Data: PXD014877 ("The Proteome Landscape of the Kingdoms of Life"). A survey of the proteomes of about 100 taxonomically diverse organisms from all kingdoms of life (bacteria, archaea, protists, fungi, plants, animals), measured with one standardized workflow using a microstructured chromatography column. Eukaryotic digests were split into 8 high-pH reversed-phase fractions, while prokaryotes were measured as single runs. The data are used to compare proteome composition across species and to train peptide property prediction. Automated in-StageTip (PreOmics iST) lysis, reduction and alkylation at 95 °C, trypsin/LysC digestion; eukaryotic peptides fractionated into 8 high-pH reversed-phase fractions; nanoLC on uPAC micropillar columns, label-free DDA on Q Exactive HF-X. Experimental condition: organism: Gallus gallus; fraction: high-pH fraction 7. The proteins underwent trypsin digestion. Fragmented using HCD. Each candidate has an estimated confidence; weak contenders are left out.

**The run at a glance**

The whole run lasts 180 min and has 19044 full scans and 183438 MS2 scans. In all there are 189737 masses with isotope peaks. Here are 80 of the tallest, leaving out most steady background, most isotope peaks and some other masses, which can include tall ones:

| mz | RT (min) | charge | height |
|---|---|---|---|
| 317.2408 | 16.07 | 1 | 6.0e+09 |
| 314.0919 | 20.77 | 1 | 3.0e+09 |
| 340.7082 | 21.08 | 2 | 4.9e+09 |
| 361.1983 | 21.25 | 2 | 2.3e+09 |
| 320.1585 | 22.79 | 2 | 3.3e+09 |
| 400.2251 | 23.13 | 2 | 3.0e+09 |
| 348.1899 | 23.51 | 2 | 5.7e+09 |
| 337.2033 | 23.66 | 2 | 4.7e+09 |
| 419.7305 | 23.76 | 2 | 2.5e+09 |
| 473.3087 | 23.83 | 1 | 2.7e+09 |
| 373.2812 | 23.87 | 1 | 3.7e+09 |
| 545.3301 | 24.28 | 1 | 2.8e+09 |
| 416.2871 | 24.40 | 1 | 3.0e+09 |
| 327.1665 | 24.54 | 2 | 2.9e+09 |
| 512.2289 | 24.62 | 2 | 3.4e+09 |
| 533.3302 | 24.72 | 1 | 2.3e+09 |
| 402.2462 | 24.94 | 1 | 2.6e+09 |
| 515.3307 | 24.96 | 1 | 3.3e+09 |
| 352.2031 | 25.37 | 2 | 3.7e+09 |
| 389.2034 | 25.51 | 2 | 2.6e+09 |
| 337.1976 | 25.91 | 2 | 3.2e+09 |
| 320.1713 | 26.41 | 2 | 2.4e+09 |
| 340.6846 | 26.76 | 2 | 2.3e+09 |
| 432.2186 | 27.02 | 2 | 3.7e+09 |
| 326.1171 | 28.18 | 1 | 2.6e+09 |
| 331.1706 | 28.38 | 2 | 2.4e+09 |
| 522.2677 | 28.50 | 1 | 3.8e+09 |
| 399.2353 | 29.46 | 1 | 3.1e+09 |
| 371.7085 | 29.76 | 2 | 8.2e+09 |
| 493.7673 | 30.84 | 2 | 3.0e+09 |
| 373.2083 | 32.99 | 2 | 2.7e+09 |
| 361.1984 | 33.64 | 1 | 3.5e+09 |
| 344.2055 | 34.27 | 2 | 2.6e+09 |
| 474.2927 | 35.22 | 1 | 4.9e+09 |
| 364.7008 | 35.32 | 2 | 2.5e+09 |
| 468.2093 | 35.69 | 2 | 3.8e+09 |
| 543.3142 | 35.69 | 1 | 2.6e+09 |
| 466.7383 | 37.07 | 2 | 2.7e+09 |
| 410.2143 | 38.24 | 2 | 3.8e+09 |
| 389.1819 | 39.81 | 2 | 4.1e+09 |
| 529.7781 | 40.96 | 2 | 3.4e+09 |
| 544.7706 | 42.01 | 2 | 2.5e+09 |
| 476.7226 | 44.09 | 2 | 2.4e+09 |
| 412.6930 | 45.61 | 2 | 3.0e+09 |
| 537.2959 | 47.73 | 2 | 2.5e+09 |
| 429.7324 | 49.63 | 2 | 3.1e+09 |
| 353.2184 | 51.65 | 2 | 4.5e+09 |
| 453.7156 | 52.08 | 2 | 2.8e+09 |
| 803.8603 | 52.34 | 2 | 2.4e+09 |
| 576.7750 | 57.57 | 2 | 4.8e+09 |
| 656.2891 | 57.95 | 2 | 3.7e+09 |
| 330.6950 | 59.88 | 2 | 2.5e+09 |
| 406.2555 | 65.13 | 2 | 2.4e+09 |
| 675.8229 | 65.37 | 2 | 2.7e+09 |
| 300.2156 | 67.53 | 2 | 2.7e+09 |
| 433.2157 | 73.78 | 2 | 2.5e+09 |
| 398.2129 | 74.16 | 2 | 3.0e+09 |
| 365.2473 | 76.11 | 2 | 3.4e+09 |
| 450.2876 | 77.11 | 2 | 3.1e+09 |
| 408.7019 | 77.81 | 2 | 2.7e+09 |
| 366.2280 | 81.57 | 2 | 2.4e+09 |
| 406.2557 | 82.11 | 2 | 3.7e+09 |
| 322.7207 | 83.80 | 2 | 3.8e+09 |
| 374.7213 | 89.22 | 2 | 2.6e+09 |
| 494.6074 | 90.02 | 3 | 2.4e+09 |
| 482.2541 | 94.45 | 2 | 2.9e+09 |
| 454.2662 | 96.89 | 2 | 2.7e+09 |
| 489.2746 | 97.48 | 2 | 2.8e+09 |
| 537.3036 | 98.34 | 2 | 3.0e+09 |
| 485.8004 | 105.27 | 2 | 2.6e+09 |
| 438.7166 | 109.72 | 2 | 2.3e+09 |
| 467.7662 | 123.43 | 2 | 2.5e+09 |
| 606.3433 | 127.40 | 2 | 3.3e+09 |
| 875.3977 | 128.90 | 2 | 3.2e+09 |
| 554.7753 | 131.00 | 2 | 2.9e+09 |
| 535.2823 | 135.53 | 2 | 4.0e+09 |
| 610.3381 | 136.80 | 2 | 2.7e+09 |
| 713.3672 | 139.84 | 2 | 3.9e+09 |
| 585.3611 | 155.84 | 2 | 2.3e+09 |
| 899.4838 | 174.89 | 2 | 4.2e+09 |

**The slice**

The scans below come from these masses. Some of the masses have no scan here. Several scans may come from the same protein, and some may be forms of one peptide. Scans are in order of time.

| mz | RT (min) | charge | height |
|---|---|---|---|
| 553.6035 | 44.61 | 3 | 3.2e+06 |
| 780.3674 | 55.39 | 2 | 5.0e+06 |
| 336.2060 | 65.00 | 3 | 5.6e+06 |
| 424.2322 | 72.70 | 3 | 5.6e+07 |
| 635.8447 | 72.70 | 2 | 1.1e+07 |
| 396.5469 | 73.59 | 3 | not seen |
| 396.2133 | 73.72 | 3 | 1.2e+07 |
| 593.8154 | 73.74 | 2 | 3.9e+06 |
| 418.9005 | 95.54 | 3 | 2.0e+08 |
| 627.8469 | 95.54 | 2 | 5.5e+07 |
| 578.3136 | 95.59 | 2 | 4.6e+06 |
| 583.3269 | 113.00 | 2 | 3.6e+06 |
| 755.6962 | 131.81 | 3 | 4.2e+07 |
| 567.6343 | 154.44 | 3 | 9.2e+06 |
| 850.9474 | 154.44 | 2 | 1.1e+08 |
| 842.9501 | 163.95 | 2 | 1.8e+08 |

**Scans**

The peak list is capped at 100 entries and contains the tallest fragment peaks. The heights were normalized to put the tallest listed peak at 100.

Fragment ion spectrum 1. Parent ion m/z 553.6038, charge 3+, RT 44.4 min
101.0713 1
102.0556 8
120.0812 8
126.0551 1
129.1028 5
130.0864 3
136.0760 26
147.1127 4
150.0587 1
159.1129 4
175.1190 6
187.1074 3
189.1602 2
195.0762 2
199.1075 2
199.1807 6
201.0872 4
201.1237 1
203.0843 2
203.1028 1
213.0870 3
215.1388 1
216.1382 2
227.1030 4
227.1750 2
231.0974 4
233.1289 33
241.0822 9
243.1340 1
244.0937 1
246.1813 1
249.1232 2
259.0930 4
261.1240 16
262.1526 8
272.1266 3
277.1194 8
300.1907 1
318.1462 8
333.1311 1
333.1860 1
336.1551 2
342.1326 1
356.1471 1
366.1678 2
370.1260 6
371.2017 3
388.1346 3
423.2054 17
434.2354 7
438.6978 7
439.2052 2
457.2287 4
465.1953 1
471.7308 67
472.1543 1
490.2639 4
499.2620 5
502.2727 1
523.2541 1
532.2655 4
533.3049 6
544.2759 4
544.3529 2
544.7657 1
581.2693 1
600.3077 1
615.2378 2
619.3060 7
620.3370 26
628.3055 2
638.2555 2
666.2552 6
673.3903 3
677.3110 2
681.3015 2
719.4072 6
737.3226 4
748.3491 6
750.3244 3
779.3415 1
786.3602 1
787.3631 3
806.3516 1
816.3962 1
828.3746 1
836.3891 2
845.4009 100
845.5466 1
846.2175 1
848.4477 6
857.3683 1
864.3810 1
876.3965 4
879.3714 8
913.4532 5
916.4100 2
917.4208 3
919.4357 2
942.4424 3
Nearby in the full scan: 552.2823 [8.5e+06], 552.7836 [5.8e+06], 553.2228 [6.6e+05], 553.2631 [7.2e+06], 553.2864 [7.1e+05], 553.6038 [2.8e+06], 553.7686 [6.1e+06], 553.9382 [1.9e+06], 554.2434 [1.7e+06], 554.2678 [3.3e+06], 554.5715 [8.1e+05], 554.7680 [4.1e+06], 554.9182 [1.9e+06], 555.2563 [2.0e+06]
Explained peaks: y1 at 147.1127; y2 at 246.1813; y5 at 544.3529; y6 at 673.3903; b3 at 371.2017; b4 at 499.2620; b5 at 628.3055; b7 at 857.3683; y1-H2O at 129.1028; y1-NH3 at 130.0864; a5 at 600.3077; imm Q at 101.0713; imm E at 102.0556
Putative peptide: RDVQENDEEAVQVK
Estimated probability: 90%
Also possible: none

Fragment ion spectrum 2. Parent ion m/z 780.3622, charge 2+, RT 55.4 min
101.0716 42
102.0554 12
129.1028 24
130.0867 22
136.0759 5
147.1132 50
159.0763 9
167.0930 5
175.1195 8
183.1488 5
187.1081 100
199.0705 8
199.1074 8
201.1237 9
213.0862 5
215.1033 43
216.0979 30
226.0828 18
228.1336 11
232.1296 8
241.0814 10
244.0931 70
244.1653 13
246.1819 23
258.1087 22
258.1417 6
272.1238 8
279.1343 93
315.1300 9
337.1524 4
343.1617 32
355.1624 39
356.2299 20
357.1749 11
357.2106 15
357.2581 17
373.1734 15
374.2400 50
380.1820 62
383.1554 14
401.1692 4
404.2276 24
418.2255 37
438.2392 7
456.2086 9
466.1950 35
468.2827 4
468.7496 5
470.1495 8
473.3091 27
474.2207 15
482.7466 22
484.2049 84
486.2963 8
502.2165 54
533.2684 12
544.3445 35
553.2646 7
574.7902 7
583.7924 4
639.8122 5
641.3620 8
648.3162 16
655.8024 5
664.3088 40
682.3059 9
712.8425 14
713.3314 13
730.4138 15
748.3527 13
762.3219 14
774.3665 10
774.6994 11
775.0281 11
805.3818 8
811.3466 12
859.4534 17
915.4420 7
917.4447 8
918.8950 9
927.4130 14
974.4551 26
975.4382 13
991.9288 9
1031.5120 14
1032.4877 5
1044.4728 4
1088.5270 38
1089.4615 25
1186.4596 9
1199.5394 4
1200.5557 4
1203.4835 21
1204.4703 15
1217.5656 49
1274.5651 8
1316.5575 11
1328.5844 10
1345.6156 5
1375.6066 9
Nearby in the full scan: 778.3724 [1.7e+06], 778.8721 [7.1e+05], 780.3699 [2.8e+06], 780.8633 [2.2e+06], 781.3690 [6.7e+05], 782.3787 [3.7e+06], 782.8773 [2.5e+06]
Compared with scan 1, this peptide measures about 99.08 Da lighter. Shared peaks include that scan's y1, y2 and y5.
Explained peaks: y1 at 147.1132; y2 at 246.1819; y3 at 374.2400; y4 at 473.3091; y5 at 544.3445; y6 at 730.4138; y7 at 859.4534; y9 at 1088.5270; y10 at 1217.5656; y11 at 1345.6156; b2 at 215.1033; b3 at 343.1617; y1-H2O at 129.1028; y1-NH3 at 130.0867; y3-H2O at 356.2299; y3-NH3 at 357.2106; y11-H2O^2 at 664.3088; a2 at 187.1081; internal VQE at 357.1749; imm Q at 101.0716; imm E at 102.0554
Putative peptide: DVQENDEE(+57.02)AVQVK
Estimated probability: 70%
Also possible: none

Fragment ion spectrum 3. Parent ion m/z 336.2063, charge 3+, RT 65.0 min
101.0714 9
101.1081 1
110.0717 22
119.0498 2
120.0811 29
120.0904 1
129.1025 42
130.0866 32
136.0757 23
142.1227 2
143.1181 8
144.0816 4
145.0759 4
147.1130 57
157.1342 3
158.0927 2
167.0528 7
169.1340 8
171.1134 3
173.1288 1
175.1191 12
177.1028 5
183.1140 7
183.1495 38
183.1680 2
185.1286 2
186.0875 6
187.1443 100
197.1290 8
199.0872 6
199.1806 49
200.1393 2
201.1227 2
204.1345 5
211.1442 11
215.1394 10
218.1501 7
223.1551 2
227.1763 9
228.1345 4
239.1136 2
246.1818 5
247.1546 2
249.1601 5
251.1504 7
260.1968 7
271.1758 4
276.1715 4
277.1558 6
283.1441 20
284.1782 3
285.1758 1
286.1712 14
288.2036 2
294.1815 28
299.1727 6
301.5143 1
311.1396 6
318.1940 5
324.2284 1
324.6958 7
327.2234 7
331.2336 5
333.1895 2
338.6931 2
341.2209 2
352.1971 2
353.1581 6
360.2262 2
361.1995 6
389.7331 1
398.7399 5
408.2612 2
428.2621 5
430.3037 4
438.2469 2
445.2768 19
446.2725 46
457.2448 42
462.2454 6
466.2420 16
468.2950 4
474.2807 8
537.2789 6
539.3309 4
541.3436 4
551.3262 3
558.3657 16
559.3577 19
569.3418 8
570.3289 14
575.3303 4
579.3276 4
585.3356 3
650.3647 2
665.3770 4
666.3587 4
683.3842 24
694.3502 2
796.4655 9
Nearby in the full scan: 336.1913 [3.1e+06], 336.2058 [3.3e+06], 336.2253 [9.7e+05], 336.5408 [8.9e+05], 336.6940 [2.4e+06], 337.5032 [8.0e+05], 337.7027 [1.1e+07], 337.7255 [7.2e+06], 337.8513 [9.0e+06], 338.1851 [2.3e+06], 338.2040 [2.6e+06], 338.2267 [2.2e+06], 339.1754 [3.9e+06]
Explained peaks: y1 at 147.1130; y2 at 218.1501; y3 at 331.2336; y4 at 468.2950; y5 at 569.3418; y5^2 at 285.1758; y6 at 683.3842; y7 at 796.4655; y7^2 at 398.7399; b2 at 211.1442; b3 at 324.2284; b6^2 at 338.6931; y1-H2O at 129.1025; y1-NH3 at 130.0866; y2-H2O at 200.1393; y2-NH3 at 201.1227; y5-H2O at 551.3262; y5-H2O^2 at 276.1715; y6-H2O at 665.3770; y6-NH3 at 666.3587; y6-H2O^2 at 333.1895; y7-H2O^2 at 389.7331; y8-H2O^2 at 446.2725; a2 at 183.1495; internal IIN at 341.2209; internal THL at 352.1971; internal NTH at 353.1581; internal INTH at 466.2420; imm K at 101.1081; imm H at 110.0717
Putative peptide: PIINTHLAK
Estimated probability: 99%
Also possible: none

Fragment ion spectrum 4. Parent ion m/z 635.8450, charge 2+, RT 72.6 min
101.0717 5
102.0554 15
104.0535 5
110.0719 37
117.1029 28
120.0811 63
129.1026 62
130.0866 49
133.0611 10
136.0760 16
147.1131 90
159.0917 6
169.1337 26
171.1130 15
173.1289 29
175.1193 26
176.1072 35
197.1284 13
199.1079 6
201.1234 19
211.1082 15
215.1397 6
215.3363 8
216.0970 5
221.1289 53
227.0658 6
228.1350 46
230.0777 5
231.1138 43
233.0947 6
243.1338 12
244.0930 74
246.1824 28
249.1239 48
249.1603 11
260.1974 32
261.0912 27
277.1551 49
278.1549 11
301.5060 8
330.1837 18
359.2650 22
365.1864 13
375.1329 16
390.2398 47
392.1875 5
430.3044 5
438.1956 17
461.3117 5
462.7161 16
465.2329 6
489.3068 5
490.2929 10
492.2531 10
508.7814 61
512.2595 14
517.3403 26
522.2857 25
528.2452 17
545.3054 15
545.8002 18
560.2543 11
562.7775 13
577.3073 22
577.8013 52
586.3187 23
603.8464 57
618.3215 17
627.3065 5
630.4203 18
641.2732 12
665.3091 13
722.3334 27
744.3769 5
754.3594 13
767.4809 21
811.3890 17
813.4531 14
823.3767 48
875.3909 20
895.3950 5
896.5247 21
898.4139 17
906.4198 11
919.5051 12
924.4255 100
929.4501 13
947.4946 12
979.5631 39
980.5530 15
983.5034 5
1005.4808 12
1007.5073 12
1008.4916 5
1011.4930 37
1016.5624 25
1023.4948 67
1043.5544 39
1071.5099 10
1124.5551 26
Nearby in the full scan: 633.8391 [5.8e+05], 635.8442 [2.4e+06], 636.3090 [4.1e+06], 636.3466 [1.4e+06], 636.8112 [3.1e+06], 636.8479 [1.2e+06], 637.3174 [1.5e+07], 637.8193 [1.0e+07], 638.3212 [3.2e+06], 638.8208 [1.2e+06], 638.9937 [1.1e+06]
Explained peaks: y1 at 147.1131; y2 at 260.1974; y4 at 430.3044; y5 at 517.3403; y6 at 630.4203; y7 at 767.4809; y8 at 896.5247; y9 at 1043.5544; y9^2 at 522.2857; y10^2 at 586.3187; b2 at 228.1350; b5 at 641.2732; b6 at 754.3594; b8 at 898.4139; b9 at 1011.4930; y1-H2O at 129.1026; y1-NH3 at 130.0866; y9-CH4SO at 979.5631; y10-H2O^2 at 577.3073; y10-NH3^2 at 577.8013; b2-NH3 at 211.1082; b7-H2O at 823.3767; b9-CH4SO at 947.4946; a9 at 983.5034; precursor-CH4SO^2 at 603.8464; imm Q at 101.0717; imm E at 102.0554; imm M at 104.0535; imm H at 110.0719
Putative peptide: VQM(+15.99)EHISGLIK
Estimated probability: 99%
Also possible: none
Likely co-fragmented peptide: FTVTTGHYSMK/2 at m/z 636.31, with b2 at 249.1239; y2 at 278.1549; y3 at 365.1864; y5 at 665.3091; y6 at 722.3334; y8 at 924.4255; y9 at 1023.4948

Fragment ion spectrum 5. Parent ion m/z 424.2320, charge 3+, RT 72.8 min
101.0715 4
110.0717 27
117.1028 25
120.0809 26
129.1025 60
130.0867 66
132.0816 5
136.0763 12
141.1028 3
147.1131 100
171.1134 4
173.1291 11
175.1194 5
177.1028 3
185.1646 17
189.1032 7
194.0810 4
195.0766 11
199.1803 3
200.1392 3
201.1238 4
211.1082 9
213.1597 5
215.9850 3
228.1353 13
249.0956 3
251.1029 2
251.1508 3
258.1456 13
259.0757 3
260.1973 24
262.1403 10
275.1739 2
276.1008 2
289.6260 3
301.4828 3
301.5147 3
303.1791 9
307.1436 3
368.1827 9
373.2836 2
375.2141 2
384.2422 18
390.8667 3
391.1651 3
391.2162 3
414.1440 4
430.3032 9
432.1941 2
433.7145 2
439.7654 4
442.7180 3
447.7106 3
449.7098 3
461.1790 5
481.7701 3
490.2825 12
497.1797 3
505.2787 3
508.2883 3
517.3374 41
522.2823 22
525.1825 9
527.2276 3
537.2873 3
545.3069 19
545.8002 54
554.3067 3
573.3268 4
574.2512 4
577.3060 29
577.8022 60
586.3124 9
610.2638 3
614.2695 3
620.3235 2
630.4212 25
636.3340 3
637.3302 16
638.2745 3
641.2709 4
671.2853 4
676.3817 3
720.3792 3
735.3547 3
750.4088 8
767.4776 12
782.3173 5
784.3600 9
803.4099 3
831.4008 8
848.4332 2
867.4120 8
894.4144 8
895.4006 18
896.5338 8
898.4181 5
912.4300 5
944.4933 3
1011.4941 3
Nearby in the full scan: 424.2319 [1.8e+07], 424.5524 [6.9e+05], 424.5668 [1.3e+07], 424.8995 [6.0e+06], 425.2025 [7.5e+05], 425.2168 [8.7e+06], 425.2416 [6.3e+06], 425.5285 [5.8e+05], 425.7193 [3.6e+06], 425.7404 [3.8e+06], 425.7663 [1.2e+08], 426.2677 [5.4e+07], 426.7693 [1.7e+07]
The same neutral mass as scan 4, in a different charge state and at about the same time. The peaks in common include scan 4's y2, y4, y5, y6, y7, y8, y9^2 and y10^2.
Explained peaks: y1 at 147.1131; y2 at 260.1973; y3 at 373.2836; y4 at 430.3032; y5 at 517.3374; y6 at 630.4212; y7 at 767.4776; y7^2 at 384.2422; y8 at 896.5338; y9^2 at 522.2823; y10^2 at 586.3124; b2 at 228.1353; b5 at 641.2709; b8 at 898.4181; b8^2 at 449.7098; b9 at 1011.4941; y1-H2O at 129.1025; y1-NH3 at 130.0867; y8-H2O^2 at 439.7654; y9-CH4SO^2 at 490.2825; y10-H2O^2 at 577.3060; y10-NH3^2 at 577.8022; b2-NH3 at 211.1082; a2 at 200.1392; internal GL at 171.1134; internal IS-CO at 173.1291; internal IS at 201.1238; internal HI at 251.1508; internal ISG at 258.1456; internal QM(+15.99) at 276.1008; internal M(+15.99)EH at 414.1440; internal M(+15.99)EHI at 527.2276; imm Q at 101.0715; imm H at 110.0717
Putative peptide: VQM(+15.99)EHISGLIK
Estimated probability: 99%
Also possible: none

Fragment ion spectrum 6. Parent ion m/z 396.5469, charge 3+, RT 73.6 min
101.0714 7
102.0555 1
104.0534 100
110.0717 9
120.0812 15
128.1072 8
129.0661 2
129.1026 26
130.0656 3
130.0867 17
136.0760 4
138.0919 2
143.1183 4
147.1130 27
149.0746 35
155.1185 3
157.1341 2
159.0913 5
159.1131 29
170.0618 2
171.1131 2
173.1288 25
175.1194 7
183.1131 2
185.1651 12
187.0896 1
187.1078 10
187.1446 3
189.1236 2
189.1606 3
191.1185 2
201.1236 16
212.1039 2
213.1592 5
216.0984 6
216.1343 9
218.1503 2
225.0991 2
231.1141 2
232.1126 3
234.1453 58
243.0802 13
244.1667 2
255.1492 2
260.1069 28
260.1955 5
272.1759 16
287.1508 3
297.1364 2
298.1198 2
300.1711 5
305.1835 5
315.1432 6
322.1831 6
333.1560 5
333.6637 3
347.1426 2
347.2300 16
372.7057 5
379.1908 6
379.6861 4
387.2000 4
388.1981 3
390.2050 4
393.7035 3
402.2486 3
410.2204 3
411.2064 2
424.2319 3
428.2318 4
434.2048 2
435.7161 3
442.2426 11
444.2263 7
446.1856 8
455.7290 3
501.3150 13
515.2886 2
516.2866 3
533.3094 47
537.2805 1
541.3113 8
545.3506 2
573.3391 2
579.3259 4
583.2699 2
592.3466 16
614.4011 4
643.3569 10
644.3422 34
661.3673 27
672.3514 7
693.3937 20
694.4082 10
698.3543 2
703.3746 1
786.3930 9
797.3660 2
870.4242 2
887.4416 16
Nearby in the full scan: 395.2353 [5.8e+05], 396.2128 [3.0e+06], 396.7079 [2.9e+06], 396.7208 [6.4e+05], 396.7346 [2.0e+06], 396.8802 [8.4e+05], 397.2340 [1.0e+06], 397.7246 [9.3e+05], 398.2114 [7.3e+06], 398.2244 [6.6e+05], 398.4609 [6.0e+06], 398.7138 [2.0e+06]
Explained peaks: y1 at 147.1130; y2 at 218.1503; y3 at 305.1835; y4 at 442.2426; y5 at 541.3113; y6 at 672.3514; y7 at 786.3930; y7^2 at 393.7035; y8 at 887.4416; y8^2 at 444.2263; y10^2 at 537.2805; b2 at 201.1236; b5 at 515.2886; y1-H2O at 129.1026; y1-NH3 at 130.0867; y4-H2O at 424.2319; y8-NH3 at 870.4242; y8-NH3^2 at 435.7161; b2-H2O at 183.1131; a2 at 173.1288; precursor-H2O^3 at 390.2050; internal TNM at 347.1426; imm M at 104.0534; imm H at 110.0717
Putative peptide: LSVTNMVHSAK via the M+1 peak
Estimated probability: 99%
Also possible: none

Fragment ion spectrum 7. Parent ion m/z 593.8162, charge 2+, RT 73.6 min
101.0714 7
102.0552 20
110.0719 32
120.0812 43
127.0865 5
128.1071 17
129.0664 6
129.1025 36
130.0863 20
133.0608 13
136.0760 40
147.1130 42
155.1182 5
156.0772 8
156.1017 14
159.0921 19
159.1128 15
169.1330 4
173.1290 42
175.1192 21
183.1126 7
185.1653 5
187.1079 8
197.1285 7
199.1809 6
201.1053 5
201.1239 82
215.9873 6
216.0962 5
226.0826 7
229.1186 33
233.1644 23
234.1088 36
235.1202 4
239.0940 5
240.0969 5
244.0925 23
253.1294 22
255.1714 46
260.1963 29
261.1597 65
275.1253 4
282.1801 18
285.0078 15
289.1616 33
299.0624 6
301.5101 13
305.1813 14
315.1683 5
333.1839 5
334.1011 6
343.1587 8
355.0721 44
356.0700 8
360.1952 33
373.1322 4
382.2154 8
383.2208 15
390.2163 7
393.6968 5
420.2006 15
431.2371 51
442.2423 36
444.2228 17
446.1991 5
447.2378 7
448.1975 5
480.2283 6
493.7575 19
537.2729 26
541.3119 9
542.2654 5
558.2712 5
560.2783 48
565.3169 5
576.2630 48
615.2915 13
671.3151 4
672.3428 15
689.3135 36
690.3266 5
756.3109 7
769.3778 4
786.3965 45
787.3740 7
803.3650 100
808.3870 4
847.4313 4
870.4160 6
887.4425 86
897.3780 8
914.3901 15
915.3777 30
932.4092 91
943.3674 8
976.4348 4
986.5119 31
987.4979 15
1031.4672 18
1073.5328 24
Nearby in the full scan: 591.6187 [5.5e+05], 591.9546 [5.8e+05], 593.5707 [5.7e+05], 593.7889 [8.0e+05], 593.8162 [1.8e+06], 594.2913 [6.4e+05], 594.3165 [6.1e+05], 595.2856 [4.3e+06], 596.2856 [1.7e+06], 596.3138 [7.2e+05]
Explained peaks: y1 at 147.1130; y3 at 305.1813; y4 at 442.2423; y5 at 541.3119; y6 at 672.3428; y7 at 786.3965; y7^2 at 393.6968; y8 at 887.4425; y8^2 at 444.2228; y9 at 986.5119; y9^2 at 493.7575; y10 at 1073.5328; y10^2 at 537.2729; b2 at 201.1239; y1-H2O at 129.1025; y1-NH3 at 130.0863; y7-NH3 at 769.3778; y8-NH3 at 870.4160; b2-H2O at 183.1126; b3-H2O at 282.1801; a2 at 173.1290; internal VTN at 315.1683; imm H at 110.0719
Putative peptide: LSVTNMVHSAK
Estimated probability: 99%
Also possible: none

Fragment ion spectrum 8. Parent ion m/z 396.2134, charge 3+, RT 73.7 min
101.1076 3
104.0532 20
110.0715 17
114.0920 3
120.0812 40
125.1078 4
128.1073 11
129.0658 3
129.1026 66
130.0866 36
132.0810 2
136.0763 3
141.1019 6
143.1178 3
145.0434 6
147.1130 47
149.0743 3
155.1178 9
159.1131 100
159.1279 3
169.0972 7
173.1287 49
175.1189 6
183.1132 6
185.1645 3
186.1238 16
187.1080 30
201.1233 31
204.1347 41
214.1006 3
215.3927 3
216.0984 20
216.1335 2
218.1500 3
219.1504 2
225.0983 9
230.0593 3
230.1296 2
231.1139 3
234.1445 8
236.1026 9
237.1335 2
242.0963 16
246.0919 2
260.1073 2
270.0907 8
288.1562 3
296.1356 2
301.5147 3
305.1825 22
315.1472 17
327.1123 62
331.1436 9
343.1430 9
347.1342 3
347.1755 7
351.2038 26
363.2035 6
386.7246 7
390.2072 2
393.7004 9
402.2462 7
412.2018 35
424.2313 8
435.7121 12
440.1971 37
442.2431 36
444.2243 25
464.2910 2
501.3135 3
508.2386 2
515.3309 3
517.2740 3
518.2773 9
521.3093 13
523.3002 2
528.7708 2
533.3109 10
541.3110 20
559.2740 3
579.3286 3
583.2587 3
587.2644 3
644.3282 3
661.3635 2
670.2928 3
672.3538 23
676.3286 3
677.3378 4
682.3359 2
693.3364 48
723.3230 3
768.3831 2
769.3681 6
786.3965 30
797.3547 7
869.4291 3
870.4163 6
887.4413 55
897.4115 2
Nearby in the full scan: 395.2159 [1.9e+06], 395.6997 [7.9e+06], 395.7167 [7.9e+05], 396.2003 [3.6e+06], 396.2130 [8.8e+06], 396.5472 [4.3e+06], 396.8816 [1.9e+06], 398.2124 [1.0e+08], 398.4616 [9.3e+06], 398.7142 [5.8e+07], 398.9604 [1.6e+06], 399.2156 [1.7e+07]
The same neutral mass as scan 7, at another charge and at about the same time. The peaks in common include scan 7's y3, y4, y5, y6, y7, y7^2, y8 and y8^2.
Explained peaks: y1 at 147.1130; y2 at 218.1500; y3 at 305.1825; y4 at 442.2431; y5 at 541.3110; y6 at 672.3538; y7 at 786.3965; y7^2 at 393.7004; y8 at 887.4413; y8^2 at 444.2243; b2 at 201.1233; y1-H2O at 129.1026; y1-NH3 at 130.0866; y3-NH3 at 288.1562; y4-H2O at 424.2313; y5-H2O at 523.3002; y7-H2O at 768.3831; y7-NH3 at 769.3681; y8-H2O at 869.4291; y8-NH3 at 870.4163; y8-NH3^2 at 435.7121; b2-H2O at 183.1132; a2 at 173.1287; precursor-H2O^3 at 390.2072; internal HSA at 296.1356; imm K at 101.1076; imm M at 104.0532; imm H at 110.0715
Putative peptide: LSVTNMVHSAK
Estimated probability: 99%
Also possible: none

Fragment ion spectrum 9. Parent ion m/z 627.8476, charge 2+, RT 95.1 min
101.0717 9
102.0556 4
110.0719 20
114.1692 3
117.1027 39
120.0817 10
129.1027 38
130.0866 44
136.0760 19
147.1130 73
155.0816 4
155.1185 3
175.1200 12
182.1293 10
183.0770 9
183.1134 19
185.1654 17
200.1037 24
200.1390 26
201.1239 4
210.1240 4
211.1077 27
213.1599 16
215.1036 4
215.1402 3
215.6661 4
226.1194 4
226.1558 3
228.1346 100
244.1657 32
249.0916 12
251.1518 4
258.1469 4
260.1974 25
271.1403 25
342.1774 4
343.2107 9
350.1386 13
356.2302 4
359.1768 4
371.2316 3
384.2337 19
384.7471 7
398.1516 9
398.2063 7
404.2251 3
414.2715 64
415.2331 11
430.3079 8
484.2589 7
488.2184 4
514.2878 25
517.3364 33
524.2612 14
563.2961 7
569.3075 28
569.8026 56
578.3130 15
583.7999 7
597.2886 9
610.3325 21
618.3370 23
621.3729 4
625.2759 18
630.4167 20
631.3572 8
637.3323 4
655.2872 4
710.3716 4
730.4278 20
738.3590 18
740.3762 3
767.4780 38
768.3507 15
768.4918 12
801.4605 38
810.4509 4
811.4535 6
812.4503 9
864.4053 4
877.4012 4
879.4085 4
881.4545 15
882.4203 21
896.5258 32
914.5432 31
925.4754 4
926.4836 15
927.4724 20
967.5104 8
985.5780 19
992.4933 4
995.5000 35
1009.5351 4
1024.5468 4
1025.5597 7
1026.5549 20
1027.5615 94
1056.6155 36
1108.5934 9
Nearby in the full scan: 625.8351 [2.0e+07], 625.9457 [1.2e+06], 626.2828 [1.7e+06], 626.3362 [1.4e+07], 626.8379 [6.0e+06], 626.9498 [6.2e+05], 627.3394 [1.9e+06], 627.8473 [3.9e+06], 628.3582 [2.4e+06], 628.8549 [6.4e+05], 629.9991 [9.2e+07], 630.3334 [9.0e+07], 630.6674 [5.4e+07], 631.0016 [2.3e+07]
Compared with scan 5, this peptide measures about 15.99 Da lighter. Recurring here: that scan's b2, y1, y2, y4, y5, y6, y7 and y8. Shifted by that mass, divided by the ion's charge: scan 5's b5 to 625.2759, b8 to 882.4203, b9 to 995.5000, y9^2 to 514.2878, y10^2 to 578.3130.
Explained peaks: y1 at 147.1130; y2 at 260.1974; y4 at 430.3079; y5 at 517.3364; y6 at 630.4167; y7 at 767.4780; y8 at 896.5258; y9 at 1027.5615; y9^2 at 514.2878; y10^2 at 578.3130; b2 at 228.1346; b3 at 359.1768; b4 at 488.2184; b5 at 625.2759; b6 at 738.3590; b8 at 882.4203; b9 at 995.5000; b10 at 1108.5934; y1-H2O at 129.1027; y1-NH3 at 130.0866; y10-H2O^2 at 569.3075; y10-NH3^2 at 569.8026; b2-H2O at 210.1240; b2-NH3 at 211.1077; b8-H2O at 864.4053; a2 at 200.1390; a6 at 710.3716; a9 at 967.5104; internal IS-H2O at 183.1134; internal IS at 201.1239; internal HI at 251.1518; internal ISG at 258.1469; internal ISGL at 371.2316; internal MEH at 398.1516; imm Q at 101.0717; imm E at 102.0556; imm H at 110.0719
Putative peptide: VQMEHISGLIK
Estimated probability: 99%
Also possible: none

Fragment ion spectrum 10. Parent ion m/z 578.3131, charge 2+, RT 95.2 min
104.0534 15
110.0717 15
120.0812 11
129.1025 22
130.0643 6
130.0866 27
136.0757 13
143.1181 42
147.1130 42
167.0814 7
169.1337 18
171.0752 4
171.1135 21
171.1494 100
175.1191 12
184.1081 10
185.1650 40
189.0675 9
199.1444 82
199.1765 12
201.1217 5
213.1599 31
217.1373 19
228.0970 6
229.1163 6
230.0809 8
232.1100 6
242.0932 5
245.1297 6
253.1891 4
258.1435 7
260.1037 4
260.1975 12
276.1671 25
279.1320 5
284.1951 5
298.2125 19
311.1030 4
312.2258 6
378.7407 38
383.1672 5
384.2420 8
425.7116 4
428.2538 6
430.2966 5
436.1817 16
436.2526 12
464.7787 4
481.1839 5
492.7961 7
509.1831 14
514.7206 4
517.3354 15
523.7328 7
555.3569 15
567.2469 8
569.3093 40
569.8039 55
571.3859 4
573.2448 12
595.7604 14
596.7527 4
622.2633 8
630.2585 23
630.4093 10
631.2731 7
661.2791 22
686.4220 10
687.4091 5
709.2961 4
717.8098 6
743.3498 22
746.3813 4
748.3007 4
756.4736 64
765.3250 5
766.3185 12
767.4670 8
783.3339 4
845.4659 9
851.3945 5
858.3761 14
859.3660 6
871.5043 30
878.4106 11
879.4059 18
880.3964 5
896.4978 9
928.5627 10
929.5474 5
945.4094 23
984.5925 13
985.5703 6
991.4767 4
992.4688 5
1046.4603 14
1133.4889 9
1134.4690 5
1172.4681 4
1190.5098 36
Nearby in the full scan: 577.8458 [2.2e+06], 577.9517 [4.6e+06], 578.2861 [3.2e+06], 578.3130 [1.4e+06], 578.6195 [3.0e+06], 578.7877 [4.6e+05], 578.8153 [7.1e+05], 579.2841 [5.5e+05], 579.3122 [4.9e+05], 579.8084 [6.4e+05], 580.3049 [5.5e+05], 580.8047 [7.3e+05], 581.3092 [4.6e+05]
Compared with scan 9, the neutral mass is about 99.07 Da lighter. Recurring here: scan 9's y1, y2, y4, y5, y6 and y7. Shifted by that mass: that scan's b3 to 260.1037 (b2 here), b8 to 783.3339 (b7 here).
Explained peaks: y1 at 147.1130; y2 at 260.1975; y4 at 430.2966; y5 at 517.3354; y6 at 630.4093; y7 at 767.4670; y7^2 at 384.2420; y8 at 896.4978; b2 at 260.1037; b7 at 783.3339; y1-H2O at 129.1025; y1-NH3 at 130.0866; b2-H2O at 242.0932; b4-NH3 at 509.1831; b5-NH3 at 622.2633; b6-NH3 at 709.2961; b7-H2O at 765.3250; b7-NH3 at 766.3185; b7-H2O^2 at 383.1672; b8-H2O at 878.4106; b8-NH3 at 879.4059; b9-H2O at 991.4767; b9-NH3 at 992.4688; a2 at 232.1100; precursor-H2O^2 at 569.3093; precursor-NH3^2 at 569.8039; internal ISG at 258.1435; internal GLI at 284.1951; imm M at 104.0534; imm H at 110.0717
Putative peptide: QMEHISGLIK
Estimated probability: 99%
Also possible: none

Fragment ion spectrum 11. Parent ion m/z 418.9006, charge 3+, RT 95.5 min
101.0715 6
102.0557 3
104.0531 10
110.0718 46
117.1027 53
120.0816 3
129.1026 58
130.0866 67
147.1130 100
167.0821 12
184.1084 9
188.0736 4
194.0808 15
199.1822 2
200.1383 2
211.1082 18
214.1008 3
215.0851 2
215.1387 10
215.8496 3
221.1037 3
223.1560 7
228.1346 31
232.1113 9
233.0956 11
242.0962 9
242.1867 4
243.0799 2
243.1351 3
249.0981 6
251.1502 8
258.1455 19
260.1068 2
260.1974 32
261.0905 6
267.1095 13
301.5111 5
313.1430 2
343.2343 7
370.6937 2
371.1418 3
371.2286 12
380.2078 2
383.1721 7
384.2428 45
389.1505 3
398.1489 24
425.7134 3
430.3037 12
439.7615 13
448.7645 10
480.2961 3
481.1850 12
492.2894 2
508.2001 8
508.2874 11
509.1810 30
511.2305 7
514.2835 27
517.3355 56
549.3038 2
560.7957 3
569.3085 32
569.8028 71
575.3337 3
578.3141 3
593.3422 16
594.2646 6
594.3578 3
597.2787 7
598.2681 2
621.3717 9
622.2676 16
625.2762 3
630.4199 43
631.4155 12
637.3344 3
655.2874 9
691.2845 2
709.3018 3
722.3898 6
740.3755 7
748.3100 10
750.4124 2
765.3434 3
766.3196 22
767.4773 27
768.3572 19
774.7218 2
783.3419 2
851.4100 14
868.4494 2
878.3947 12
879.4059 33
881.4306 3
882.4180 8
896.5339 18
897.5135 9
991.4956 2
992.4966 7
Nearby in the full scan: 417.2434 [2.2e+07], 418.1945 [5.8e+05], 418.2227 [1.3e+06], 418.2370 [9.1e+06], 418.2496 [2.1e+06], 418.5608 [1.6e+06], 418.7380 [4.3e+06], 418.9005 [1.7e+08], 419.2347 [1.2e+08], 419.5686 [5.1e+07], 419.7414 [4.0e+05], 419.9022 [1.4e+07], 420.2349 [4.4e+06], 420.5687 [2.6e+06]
Same neutral mass as scan 9, in a different charge state and at about the same time. The peaks in common include that scan's y1, y2, y4, y5, y6, y7, y9^2 and y10^2.
Explained peaks: y1 at 147.1130; y2 at 260.1974; y4 at 430.3037; y5 at 517.3355; y6 at 630.4199; y7 at 767.4773; y7^2 at 384.2428; y8^2 at 448.7645; y9^2 at 514.2835; y10^2 at 578.3141; b2 at 228.1346; b5 at 625.2762; b5^2 at 313.1430; b8 at 882.4180; y1-H2O at 129.1026; y1-NH3 at 130.0866; y2-H2O at 242.1867; y8-H2O^2 at 439.7615; y10-H2O^2 at 569.3085; y10-NH3^2 at 569.8028; b2-NH3 at 211.1082; a2 at 200.1383; a5 at 597.2787; internal HI-CO at 223.1560; internal QM-CO at 232.1113; internal ME-CO at 233.0956; internal ME-H2O at 243.0799; internal EH-H2O at 249.0981; internal HI at 251.1502; internal ISG at 258.1455; internal QM at 260.1068; internal ME at 261.0905; internal EH at 267.1095; internal QME-H2O at 371.1418; internal ISGL at 371.2286; internal QME at 389.1505; internal MEH at 398.1489; internal MEHI at 511.2305; imm Q at 101.0715; imm E at 102.0557; imm M at 104.0531; imm H at 110.0718
Putative peptide: VQMEHISGLIK
Estimated probability: 99%
Also possible: none

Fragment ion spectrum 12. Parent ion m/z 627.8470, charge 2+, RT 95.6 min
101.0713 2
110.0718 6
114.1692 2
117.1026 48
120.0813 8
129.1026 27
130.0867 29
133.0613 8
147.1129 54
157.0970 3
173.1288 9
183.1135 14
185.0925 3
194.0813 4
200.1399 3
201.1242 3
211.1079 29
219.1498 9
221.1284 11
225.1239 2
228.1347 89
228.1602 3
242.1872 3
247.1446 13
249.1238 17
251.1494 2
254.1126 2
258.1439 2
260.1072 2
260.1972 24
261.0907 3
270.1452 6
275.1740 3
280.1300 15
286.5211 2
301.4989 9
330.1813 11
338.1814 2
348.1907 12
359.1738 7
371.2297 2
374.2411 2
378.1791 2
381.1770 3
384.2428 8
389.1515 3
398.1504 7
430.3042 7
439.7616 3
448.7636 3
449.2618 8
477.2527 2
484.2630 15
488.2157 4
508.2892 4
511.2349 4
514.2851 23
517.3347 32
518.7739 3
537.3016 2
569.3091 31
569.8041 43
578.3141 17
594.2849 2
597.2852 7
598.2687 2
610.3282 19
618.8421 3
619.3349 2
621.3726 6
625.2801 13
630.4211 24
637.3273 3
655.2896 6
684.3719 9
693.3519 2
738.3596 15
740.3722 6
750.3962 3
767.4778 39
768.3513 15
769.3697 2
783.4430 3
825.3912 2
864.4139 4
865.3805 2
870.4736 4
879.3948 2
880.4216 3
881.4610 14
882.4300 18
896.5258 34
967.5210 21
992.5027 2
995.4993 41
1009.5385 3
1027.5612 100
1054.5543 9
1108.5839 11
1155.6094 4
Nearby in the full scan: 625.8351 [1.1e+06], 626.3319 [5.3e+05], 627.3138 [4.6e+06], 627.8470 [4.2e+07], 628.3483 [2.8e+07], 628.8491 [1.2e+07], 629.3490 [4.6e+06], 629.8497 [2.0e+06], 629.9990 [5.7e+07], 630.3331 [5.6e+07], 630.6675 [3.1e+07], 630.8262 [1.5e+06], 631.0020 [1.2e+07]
The same neutral mass as scan 11, at another charge and at about the same time. Shared peaks include that scan's y4, y5, y6, y7, y7^2, y8^2, y9^2 and y10^2.
Explained peaks: y1 at 147.1129; y2 at 260.1972; y4 at 430.3042; y5 at 517.3347; y6 at 630.4211; y7 at 767.4778; y7^2 at 384.2428; y8 at 896.5258; y8^2 at 448.7636; y9 at 1027.5612; y9^2 at 514.2851; y10^2 at 578.3141; b2 at 228.1347; b3 at 359.1738; b4 at 488.2157; b5 at 625.2801; b6 at 738.3596; b7 at 825.3912; b9 at 995.4993; b10 at 1108.5839; y1-H2O at 129.1026; y1-NH3 at 130.0867; y2-H2O at 242.1872; y8-H2O^2 at 439.7616; y10-H2O^2 at 569.3091; y10-NH3^2 at 569.8041; b2-NH3 at 211.1079; b8-NH3 at 865.3805; a2 at 200.1399; a5 at 597.2852; precursor-H2O^2 at 618.8421; precursor-NH3^2 at 619.3349; internal IS-CO at 173.1288; internal IS-H2O at 183.1135; internal IS at 201.1242; internal HI at 251.1494; internal ISG at 258.1439; internal QM at 260.1072; internal ME at 261.0907; internal HIS at 338.1814; internal ISGL at 371.2297; internal QME at 389.1515; internal MEH at 398.1504; internal MEHI at 511.2349; imm Q at 101.0713; imm H at 110.0718
Putative peptide: VQMEHISGLIK
Estimated probability: 99%
Also possible: none

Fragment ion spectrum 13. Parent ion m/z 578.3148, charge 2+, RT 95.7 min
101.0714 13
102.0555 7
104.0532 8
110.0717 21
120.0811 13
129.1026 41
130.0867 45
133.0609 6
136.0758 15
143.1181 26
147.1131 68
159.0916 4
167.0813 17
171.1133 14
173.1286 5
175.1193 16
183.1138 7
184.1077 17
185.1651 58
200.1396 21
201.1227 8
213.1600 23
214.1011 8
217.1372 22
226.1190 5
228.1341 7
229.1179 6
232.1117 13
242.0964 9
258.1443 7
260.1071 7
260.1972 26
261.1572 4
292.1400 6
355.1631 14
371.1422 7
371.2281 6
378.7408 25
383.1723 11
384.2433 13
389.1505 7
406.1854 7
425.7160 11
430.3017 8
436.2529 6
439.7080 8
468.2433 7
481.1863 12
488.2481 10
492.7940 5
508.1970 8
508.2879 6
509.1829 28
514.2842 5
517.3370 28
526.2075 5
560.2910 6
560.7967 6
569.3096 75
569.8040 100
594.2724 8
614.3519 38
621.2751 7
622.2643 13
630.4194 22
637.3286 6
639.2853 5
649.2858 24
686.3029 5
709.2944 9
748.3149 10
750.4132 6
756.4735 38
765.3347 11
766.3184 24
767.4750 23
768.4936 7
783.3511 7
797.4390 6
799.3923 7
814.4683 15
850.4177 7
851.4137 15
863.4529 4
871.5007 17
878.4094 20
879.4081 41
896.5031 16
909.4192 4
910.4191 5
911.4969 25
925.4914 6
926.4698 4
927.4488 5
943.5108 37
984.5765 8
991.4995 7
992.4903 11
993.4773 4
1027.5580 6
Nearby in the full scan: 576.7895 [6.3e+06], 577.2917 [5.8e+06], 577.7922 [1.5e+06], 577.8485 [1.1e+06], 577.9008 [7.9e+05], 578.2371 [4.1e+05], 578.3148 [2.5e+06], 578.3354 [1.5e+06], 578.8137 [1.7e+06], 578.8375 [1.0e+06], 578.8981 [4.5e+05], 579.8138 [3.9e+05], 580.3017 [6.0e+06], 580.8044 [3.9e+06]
Same precursor as scan 10. Recurring here: scan 10's b7, y1, y2, y4, y5, y6, y7 and y7^2.
Explained peaks: y1 at 147.1131; y2 at 260.1972; y4 at 430.3017; y5 at 517.3370; y6 at 630.4194; y7 at 767.4750; y7^2 at 384.2433; y9 at 1027.5580; y9^2 at 514.2842; b2 at 260.1071; b3 at 389.1505; b4 at 526.2075; b5 at 639.2853; b7 at 783.3511; y1-H2O at 129.1026; y1-NH3 at 130.0867; b2-H2O at 242.0964; b3-H2O at 371.1422; b4-H2O at 508.1970; b4-NH3 at 509.1829; b5-H2O at 621.2751; b5-NH3 at 622.2643; b6-NH3 at 709.2944; b7-H2O at 765.3347; b7-NH3 at 766.3184; b7-H2O^2 at 383.1723; b8-H2O at 878.4094; b8-NH3 at 879.4081; b8-H2O^2 at 439.7080; b9-H2O at 991.4995; b9-NH3 at 992.4903; a1 at 101.0714; a2 at 232.1117; precursor-H2O^2 at 569.3096; precursor-NH3^2 at 569.8040; internal GL-CO at 143.1181; internal GL at 171.1133; internal IS-CO at 173.1286; internal IS-H2O at 183.1138; internal IS at 201.1227; internal ISG at 258.1443; internal ISGL at 371.2281; imm E at 102.0555; imm M at 104.0532; imm H at 110.0717
Putative peptide: QMEHISGLIK
Estimated probability: 99%
Also possible: none

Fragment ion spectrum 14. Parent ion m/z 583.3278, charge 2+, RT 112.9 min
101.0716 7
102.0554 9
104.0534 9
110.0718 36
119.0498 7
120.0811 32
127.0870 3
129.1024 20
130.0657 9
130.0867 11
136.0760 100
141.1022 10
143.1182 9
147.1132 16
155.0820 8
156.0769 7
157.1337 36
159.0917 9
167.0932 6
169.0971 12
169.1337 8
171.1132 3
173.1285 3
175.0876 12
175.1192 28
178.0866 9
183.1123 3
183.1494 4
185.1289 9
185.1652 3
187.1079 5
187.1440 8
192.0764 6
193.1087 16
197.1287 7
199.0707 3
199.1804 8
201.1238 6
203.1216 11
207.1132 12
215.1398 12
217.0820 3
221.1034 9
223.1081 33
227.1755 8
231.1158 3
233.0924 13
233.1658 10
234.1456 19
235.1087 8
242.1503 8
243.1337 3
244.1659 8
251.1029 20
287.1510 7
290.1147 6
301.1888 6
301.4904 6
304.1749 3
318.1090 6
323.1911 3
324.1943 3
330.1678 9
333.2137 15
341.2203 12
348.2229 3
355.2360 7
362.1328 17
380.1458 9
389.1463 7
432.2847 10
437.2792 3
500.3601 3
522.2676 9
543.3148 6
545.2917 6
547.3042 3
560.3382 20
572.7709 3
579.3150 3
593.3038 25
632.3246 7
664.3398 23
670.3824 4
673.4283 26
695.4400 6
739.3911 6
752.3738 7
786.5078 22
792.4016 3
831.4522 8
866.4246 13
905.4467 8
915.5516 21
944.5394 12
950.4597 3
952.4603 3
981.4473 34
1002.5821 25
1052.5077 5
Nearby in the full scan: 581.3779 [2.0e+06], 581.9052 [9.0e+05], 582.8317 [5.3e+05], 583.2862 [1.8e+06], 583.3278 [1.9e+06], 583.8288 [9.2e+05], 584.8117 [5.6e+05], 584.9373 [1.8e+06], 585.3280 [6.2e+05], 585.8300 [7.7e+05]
Explained peaks: y1 at 147.1132; y2 at 234.1456; y3 at 333.2137; y4 at 432.2847; y5 at 560.3382; y6 at 673.4283; y7 at 786.5078; y8 at 915.5516; y9 at 1002.5821; b2 at 251.1029; b3 at 380.1458; y1-H2O at 129.1024; y1-NH3 at 130.0867; y5-NH3 at 543.3148; b2-H2O at 233.0924; b3-H2O at 362.1328; a2 at 223.1081; internal SEL at 330.1678; internal LQV at 341.2203; internal LLQ at 355.2360; imm Q at 101.0716; imm E at 102.0554; imm Y at 136.0760
Putative peptide: YSELLQVVSK
Estimated probability: 99%
Also possible: none

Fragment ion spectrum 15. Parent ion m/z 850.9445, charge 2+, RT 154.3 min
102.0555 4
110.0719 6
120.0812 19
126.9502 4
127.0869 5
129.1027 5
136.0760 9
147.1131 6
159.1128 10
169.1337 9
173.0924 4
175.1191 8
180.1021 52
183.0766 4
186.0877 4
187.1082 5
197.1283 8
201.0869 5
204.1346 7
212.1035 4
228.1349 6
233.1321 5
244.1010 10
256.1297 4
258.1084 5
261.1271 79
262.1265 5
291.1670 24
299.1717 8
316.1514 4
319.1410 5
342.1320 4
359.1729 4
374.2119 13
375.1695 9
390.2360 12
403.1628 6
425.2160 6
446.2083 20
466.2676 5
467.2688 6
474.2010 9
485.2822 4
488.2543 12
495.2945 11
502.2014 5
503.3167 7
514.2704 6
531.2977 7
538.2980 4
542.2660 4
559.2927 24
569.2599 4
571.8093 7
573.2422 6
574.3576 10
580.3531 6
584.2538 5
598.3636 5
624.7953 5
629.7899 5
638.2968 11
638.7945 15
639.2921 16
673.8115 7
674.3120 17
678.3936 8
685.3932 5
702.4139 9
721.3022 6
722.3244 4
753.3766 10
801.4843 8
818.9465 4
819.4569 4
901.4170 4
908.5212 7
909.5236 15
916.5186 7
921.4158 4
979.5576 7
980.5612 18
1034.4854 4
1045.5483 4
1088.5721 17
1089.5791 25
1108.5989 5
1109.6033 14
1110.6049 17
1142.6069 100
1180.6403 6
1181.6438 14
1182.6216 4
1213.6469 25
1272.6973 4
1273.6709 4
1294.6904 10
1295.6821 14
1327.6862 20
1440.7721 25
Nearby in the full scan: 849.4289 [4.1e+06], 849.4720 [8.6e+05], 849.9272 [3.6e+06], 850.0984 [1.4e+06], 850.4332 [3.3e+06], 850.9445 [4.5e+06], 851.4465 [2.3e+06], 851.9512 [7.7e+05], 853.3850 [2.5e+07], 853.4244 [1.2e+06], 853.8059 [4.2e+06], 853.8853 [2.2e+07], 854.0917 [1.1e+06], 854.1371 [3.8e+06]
Explained peaks: y1 at 147.1131; y2 at 204.1346; y3 at 291.1670; y4 at 390.2360; y5 at 503.3167; y6 at 574.3576; y7 at 702.4139; y8 at 801.4843; y9 at 916.5186; y10 at 1045.5483; y11 at 1142.6069; y11^2 at 571.8093; y12 at 1213.6469; y13 at 1327.6862; y14 at 1440.7721; b2 at 261.1271; b3 at 374.2119; b4 at 488.2543; b5 at 559.2927; y1-H2O at 129.1027; y2-NH3 at 187.1082; y7-NH3 at 685.3932; y10-H2O^2 at 514.2704; b2-CH4SO at 197.1283; b5-CH4SO at 495.2945; b5-NH3 at 542.2660; a2 at 233.1321; a5 at 531.2977; precursor-CH4SO^2 at 818.9465; internal NA at 186.0877; internal LN at 228.1349; internal LNA at 299.1717; internal PED at 342.1320; internal M(+15.99)LN at 375.1695; internal M(+15.99)LNA at 446.2083; internal PEDVQ at 569.2599; imm E at 102.0555
Putative peptide: IM(+15.99)LNAPEDVQALVSGK
Estimated probability: 99%
Also possible: none

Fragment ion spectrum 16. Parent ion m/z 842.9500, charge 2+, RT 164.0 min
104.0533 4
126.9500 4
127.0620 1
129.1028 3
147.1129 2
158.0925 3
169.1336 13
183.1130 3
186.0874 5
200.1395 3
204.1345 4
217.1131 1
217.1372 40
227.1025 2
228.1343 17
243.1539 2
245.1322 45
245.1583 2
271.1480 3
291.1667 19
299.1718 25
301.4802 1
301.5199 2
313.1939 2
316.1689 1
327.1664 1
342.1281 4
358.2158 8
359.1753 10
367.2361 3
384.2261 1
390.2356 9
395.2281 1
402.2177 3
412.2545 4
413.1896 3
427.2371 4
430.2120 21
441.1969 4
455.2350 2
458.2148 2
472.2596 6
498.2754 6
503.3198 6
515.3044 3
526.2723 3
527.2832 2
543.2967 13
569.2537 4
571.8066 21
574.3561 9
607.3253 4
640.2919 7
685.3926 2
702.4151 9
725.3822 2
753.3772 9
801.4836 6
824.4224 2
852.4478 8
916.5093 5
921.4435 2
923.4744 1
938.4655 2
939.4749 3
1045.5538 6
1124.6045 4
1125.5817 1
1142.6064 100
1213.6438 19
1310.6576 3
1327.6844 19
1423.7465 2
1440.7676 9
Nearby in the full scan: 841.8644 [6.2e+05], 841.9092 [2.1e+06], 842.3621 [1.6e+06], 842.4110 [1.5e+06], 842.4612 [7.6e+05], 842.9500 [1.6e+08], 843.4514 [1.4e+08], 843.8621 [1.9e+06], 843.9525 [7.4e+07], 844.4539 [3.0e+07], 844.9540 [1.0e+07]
Against scan 15, this peptide measures about 15.99 Da lighter. Recurring here: that scan's y8, y9, y10, y11, y11^2, y12, y13 and y14. Moved by the same mass: that scan's b2 to 245.1322, b3 to 358.2158, b4 to 472.2596, b5 to 543.2967.
Explained peaks: y1 at 147.1129; y2 at 204.1345; y3 at 291.1667; y4 at 390.2356; y5 at 503.3198; y6 at 574.3561; y7 at 702.4151; y8 at 801.4836; y9 at 916.5093; y10 at 1045.5538; y11 at 1142.6064; y11^2 at 571.8066; y12 at 1213.6438; y12^2 at 607.3253; y13 at 1327.6844; y14 at 1440.7676; b2 at 245.1322; b3 at 358.2158; b4 at 472.2596; b5 at 543.2967; y1-H2O at 129.1028; y7-NH3 at 685.3926; y11-H2O at 1124.6045; y11-NH3 at 1125.5817; y13-NH3 at 1310.6576; y14-NH3 at 1423.7465; b4-NH3 at 455.2350; b5-NH3 at 526.2723; a2 at 217.1372; a5 at 515.3044; internal NA-CO at 158.0925; internal NA at 186.0874; internal LN-CO at 200.1395; internal PE at 227.1025; internal LN at 228.1343; internal LNA at 299.1718; internal PED at 342.1281; internal MLN at 359.1753; internal VQAL at 412.2545; internal MLNA at 430.2120; internal PEDV at 441.1969; internal PEDVQ at 569.2537; internal PEDVQA at 640.2919; imm M at 104.0533
Putative peptide: IMLNAPEDVQALVSGK
Estimated probability: 99%
Also possible: none

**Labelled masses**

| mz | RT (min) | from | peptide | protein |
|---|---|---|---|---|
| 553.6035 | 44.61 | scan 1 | RDVQENDEEAVQVK | PSMD11 |
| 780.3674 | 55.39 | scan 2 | DVQENDEE(+57.02)AVQVK (uncertain) | PSMD11, if the peptide is right |
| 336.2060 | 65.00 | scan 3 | PIINTHLAK | PSMD11 |
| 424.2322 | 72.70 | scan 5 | VQM(+15.99)EHISGLIK | PSMD11 |
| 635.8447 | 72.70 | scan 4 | VQM(+15.99)EHISGLIK | PSMD11 |
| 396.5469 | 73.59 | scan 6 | LSVTNMVHSAK via the M+1 peak | RAB3GAP1 |
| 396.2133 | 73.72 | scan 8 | LSVTNMVHSAK | RAB3GAP1 |
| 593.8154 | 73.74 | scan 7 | LSVTNMVHSAK | RAB3GAP1 |
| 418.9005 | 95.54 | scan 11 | VQMEHISGLIK | PSMD11 |
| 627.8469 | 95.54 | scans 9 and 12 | VQMEHISGLIK | PSMD11 |
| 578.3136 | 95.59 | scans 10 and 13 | QMEHISGLIK | PSMD11 |
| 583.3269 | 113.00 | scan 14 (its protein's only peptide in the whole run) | YSELLQVVSK | methylcrotonoyl-CoA carboxylase (Q5ZMS5) (rests on one peptide) |
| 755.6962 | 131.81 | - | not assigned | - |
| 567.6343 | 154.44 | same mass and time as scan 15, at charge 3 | IM(+15.99)LNAPEDVQALVSGK | PSMD11 |
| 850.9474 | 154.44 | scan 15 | IM(+15.99)LNAPEDVQALVSGK | PSMD11 |
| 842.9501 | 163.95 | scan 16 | IMLNAPEDVQALVSGK | PSMD11 |

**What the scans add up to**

- Scans 1, 3, 4, 5, 9, 10, 11, 12, 13, 15 and 16: 5 peptides of Proteasome 26S subunit, non-ATPase 11 (PSMD11, A0A8V0ZY42). These scans cover residues 83-96, 309-324, 367-375 and 395-405 of its 472 residues. Scan 2 may belong here too.